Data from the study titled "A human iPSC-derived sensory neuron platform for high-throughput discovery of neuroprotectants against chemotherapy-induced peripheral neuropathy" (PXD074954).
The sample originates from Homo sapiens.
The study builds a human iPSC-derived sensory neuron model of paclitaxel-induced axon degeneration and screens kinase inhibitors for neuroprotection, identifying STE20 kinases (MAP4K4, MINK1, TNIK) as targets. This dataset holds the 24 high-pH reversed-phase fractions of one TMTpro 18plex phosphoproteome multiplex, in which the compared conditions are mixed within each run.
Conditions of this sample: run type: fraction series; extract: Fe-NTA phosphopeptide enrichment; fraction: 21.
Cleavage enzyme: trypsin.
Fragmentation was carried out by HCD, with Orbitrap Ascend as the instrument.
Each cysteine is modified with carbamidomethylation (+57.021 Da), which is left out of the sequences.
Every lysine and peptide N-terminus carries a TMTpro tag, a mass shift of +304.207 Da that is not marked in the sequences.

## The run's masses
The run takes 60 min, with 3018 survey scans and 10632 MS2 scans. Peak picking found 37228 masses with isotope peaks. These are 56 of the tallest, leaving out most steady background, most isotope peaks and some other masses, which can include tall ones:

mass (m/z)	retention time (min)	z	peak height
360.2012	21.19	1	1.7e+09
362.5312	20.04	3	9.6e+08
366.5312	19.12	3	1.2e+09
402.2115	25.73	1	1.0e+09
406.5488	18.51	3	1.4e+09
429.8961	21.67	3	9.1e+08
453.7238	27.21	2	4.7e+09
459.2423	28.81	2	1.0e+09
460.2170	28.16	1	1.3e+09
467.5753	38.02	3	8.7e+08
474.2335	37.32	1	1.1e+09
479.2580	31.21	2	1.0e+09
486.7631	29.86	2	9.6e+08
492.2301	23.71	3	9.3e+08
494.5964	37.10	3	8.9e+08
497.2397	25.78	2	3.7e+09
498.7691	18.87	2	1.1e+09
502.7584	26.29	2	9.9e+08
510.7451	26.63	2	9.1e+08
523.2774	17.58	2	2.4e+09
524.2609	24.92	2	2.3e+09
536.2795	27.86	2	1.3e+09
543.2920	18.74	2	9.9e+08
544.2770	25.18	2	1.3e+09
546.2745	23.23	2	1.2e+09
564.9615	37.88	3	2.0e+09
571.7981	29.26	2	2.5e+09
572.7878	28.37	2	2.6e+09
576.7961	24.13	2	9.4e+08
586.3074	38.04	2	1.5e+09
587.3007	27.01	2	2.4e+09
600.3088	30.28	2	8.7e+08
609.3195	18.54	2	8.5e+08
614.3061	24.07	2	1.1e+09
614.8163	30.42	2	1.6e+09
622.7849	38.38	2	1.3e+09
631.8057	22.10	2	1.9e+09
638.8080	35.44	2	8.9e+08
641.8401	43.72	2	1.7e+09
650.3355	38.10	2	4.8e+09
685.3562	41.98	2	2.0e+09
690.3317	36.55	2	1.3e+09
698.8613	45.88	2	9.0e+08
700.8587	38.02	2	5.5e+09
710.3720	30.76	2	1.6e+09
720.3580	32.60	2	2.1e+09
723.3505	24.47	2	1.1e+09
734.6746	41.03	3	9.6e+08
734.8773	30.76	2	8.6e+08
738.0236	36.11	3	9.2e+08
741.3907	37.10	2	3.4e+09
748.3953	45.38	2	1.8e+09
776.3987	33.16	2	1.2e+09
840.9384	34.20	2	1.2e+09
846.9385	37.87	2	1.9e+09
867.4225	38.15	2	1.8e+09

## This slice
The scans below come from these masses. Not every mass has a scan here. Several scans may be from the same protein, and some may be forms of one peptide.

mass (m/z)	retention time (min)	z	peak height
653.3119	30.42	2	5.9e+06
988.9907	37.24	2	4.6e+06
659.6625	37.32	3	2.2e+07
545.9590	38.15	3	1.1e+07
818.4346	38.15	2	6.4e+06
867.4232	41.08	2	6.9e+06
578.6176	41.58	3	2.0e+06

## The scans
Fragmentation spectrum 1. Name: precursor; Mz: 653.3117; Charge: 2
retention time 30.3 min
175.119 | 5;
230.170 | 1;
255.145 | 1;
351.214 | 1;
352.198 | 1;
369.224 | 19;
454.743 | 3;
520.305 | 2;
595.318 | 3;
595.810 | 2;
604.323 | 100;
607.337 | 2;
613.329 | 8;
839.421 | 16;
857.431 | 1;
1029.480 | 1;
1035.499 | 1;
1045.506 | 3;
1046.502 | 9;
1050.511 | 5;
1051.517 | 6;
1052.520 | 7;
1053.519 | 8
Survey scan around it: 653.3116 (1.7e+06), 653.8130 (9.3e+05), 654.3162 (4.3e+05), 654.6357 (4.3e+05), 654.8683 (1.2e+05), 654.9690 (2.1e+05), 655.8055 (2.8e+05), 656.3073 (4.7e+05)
Call: GSASYS(+79.97)PPR, very strong
Peaks accounted for: precursor-H3PO4(2+) 604.323, y3 369.224, b6-H3PO4 839.421, y1 175.119, b4 607.337, b3 520.305, y3-H2O 351.214, y3-NH3 352.198, y2-NH3 255.145

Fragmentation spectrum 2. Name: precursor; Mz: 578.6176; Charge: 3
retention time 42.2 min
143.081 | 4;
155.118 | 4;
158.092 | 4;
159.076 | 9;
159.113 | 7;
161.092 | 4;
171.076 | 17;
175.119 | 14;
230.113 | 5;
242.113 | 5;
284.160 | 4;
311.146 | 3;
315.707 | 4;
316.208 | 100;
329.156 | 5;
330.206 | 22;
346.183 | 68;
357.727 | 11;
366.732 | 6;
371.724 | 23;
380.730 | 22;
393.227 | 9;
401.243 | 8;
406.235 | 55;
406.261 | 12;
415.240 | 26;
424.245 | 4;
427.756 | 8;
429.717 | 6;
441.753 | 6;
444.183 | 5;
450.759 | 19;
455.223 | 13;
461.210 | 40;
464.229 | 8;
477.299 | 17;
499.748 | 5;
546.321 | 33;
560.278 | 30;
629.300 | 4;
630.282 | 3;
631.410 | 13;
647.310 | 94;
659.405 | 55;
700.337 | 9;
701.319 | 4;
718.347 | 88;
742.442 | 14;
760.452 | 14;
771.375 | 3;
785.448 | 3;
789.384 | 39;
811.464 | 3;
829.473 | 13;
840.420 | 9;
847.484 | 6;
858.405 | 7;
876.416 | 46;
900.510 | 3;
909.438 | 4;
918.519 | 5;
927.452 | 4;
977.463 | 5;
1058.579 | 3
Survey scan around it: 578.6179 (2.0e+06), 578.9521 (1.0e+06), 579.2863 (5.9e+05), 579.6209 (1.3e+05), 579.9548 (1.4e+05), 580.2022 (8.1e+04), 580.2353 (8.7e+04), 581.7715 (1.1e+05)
Call: TAS(+79.97)LTSAASVDGNR, very strong
Peaks accounted for: y6 647.310, y7 718.347, y3 346.183, b4-H3PO4 659.405, y9 876.416, y4 461.210, y8 789.384, b3-H3PO4 546.321, y5 560.278, b2 477.299, b5-H3PO4 760.452, y1 175.119, b1 406.261, y7-H2O 700.337, b5-H2O 840.420, internal SA 159.076, y9-H2O 858.405, b6-H3PO4 847.484, internal SAA 230.113, y3-NH3 329.156, y10 977.463, y4-NH3 444.183, b7-H3PO4 918.519, b6-H2O 927.452, y1-NH3 158.092, y6-H2O 629.300, y7-NH3 701.319, internal AA 143.081, y6-NH3 630.282, y8-H2O 771.375

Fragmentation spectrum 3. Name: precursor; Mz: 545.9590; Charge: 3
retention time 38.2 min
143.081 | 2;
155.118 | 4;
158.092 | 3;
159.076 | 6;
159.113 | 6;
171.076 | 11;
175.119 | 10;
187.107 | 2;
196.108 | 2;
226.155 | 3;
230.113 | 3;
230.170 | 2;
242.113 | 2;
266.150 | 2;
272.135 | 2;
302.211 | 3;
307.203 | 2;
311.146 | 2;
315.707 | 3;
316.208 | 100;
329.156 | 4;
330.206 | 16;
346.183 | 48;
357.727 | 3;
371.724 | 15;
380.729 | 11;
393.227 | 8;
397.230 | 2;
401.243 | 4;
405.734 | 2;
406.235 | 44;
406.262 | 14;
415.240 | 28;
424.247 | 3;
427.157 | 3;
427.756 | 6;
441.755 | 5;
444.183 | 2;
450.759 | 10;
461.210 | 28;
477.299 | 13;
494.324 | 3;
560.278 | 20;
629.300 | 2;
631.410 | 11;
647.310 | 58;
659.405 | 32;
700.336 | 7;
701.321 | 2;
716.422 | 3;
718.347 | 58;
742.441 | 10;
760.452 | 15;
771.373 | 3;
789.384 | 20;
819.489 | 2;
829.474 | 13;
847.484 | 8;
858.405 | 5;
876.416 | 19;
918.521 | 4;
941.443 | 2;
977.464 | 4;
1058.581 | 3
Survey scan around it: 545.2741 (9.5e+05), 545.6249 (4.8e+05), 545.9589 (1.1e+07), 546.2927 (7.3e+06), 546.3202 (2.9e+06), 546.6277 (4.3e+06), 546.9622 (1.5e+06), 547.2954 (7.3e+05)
Against scan 2, this peptide measures about 97.98 Da lighter. Recurring here: that scan's y3, y4, y5, y6, y7, y8, y9 and y10.
Call: TAS(-18.01)LTSAASVDGNR, strong
Peaks accounted for: y7 718.347, y6 647.310, y3 346.183, b4 659.405, y4 461.210, y5 560.278, y8 789.384, y9 876.416, b5 760.452, b1 406.262, b6-H2O 829.474, b2 477.299, a4 631.410, b5-H2O 742.441, y1 175.119, b6 847.484, y7-H2O 700.336, internal SV-CO 159.113, internal SA 159.076, y9-H2O 858.405, y3-NH3 329.156, b7 918.521, y10 977.464, y1-NH3 158.092, y8-H2O 771.373, internal SAA 230.113, b9-H2O 1058.581, y6-H2O 629.300, y4-NH3 444.183, y2-NH3 272.135, internal SV 187.107, y7-NH3 701.321, internal AA 143.081, a6 819.489

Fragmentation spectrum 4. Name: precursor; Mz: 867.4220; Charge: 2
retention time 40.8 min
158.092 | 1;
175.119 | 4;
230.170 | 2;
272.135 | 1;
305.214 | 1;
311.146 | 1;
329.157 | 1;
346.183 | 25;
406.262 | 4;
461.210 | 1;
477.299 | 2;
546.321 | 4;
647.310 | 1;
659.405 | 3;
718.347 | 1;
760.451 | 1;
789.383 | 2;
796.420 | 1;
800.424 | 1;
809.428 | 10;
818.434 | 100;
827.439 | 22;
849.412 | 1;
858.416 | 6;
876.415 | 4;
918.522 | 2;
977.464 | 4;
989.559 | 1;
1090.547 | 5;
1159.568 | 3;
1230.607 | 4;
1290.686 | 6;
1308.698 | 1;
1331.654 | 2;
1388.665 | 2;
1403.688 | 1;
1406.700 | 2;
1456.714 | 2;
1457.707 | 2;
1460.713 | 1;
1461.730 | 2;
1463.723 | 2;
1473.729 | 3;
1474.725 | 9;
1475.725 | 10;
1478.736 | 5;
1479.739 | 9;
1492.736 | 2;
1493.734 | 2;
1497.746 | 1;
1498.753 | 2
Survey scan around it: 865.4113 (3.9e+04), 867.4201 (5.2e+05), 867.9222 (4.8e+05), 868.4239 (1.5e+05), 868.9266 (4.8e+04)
Same neutral mass as scan 2, in a different charge state. Recurring here: that scan's y1, y3, y4, y6, y7, y8, y9 and y10.
Call: TAS(+79.97)LTSAASVDGNR, very strong
Peaks accounted for: precursor-H3PO4(2+) 818.434, y3 346.183, b11-H3PO4 1290.686, y11 1090.547, b1 406.262, y13-H3PO4 1230.607, y1 175.119, y10 977.464, b3-H3PO4 546.321, y9 876.415, y12-H3PO4 1159.568, b4-H3PO4 659.405, y8 789.383, b2 477.299, b7-H3PO4 918.522, b11 1388.665, b8-H3PO4 989.559, y4 461.210, whole tag 305.214, y7 718.347, y6 647.310, y3-NH3 329.157, y1-NH3 158.092, b5-H3PO4 760.451, y2-NH3 272.135

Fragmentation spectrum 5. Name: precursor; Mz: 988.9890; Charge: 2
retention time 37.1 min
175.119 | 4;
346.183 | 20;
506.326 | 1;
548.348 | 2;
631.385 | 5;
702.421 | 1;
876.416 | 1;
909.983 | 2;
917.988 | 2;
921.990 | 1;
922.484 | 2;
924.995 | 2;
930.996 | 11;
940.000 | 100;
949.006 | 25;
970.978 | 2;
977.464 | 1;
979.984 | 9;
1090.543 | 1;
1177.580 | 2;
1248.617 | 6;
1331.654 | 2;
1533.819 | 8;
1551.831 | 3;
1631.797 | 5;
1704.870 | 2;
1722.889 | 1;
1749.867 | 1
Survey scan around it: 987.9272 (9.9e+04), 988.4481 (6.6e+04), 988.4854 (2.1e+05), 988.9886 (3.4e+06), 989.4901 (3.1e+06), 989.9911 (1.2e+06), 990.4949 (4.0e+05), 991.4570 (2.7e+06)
Against scan 2, the neutral mass is about 243.13 Da heavier. Shared peaks include that scan's y1, y3, y9 and y10.
Call: SRT(+79.97)ASLTSAASVDGNR, strong
Peaks accounted for: precursor-H3PO4(2+) 940.000, y3 346.183, precursor-H2O(2+) 979.984, b13-H3PO4 1533.819, y13 1248.617, b3-H3PO4 631.385, b13 1631.797, y1 175.119, y14-H3PO4 1331.654, y12 1177.580, b15-H3PO4 1704.870, b2 548.348, y10 977.464, y9 876.416, y11 1090.543, b4-H3PO4 702.421

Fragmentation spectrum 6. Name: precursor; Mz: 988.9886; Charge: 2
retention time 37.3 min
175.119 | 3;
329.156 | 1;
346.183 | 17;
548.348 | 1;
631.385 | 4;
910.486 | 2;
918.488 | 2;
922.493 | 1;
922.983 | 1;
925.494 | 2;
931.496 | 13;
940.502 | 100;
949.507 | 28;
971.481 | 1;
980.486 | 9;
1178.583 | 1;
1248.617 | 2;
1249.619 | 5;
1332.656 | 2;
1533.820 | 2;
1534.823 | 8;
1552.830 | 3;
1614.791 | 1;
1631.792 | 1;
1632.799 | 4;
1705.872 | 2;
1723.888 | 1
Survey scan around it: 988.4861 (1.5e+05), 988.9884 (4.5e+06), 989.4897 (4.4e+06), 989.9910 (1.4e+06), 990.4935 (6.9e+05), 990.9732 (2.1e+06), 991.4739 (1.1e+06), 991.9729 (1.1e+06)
Same precursor as scan 5 and at about the same time. Recurring here: that scan's b2, b13, y1, y3 and y13.
Call: SRT(+79.97)ASLTSAASVDGNR, moderate; S(+79.97)RTASLTSAASVDGNR, very weak
The site of the modification is ambiguous.
Peaks accounted for (first sequence): y3 346.183, b3-H3PO4 631.385, y1 175.119, b13-H3PO4 1533.820, y13 1248.617, b13 1631.792, b2 548.348, y3-NH3 329.156

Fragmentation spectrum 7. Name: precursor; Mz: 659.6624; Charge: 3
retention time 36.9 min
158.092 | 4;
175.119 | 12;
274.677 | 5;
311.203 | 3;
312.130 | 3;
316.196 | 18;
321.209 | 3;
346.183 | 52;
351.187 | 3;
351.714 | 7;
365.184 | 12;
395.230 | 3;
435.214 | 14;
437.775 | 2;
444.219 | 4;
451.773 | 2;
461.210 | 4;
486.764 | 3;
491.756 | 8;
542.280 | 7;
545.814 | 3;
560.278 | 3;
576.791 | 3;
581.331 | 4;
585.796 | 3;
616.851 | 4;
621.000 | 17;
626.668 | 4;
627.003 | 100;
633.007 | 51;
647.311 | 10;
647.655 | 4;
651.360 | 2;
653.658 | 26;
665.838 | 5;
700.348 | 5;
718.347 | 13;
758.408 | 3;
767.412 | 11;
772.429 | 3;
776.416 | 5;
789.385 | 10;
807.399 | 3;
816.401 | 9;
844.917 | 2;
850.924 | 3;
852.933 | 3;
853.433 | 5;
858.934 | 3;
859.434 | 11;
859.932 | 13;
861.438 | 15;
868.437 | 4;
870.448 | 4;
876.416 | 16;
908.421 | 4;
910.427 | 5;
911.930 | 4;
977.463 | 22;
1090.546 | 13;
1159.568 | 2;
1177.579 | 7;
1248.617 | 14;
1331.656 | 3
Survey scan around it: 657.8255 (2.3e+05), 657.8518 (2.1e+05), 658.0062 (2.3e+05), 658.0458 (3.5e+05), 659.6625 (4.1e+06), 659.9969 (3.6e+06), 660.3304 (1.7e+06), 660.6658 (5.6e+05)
The same neutral mass as scan 5, at another charge and at about the same time. Shared peaks include scan 5's y1, y3, y9, y10, y11, y12 and y13.
Call: SRT(+79.97)ASLTSAASVDGNR, strong; S(+79.97)RTASLTSAASVDGNR, very weak
The site of the modification is ambiguous.
Peaks accounted for (first sequence): precursor-H3PO4(3+) 627.003, y3 346.183, precursor-H2O(3+) 653.658, y10 977.463, b3-H3PO4(2+) 316.196, y9 876.416, y13 1248.617, b5-H2O(2+) 435.214, y7 718.347, y11 1090.546, b3(2+) 365.184, y1 175.119, b13-H3PO4(2+) 767.412, y6 647.311, y8 789.385, b13(2+) 816.401, b6-H2O(2+) 491.756, y12 1177.579, b4-H3PO4(2+) 351.714, b7-H2O(2+) 542.280, b2(2+) 274.677, b10(2+) 665.838, b5(2+) 444.219, y4 461.210, b9-H3PO4(2+) 581.331, b10-H3PO4(2+) 616.851, y1-NH3 158.092, y5 560.278, b8-H3PO4(2+) 545.814, y14-H3PO4 1331.656, b5-H3PO4(2+) 395.230, b13-H2O(2+) 807.399, b8-H2O(2+) 585.796, y12-H2O 1159.568, b6-H3PO4(2+) 451.773, b14(2+) 844.917

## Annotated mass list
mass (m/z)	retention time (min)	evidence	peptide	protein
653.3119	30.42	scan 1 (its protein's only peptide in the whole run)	GSASYS(+79.97)PPR	POLR1D (rests on one peptide)
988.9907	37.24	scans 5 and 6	SRT(+79.97)ASLTSAASVDGNR	NDRG2
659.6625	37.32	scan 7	SRT(+79.97)ASLTSAASVDGNR (site uncertain)	NDRG2
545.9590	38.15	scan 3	TAS(-18.01)LTSAASVDGNR	NDRG2
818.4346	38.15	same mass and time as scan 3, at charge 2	TAS(-18.01)LTSAASVDGNR	NDRG2
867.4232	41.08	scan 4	TAS(+79.97)LTSAASVDGNR	NDRG2
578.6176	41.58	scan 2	TAS(+79.97)LTSAASVDGNR	NDRG2

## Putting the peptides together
- Scans 2, 3, 4, 5, 6 and 7: 2 peptides of Protein NDRG2 (NDRG2, Q9UN36). These scans cover residues 328-343 of its 371 residues.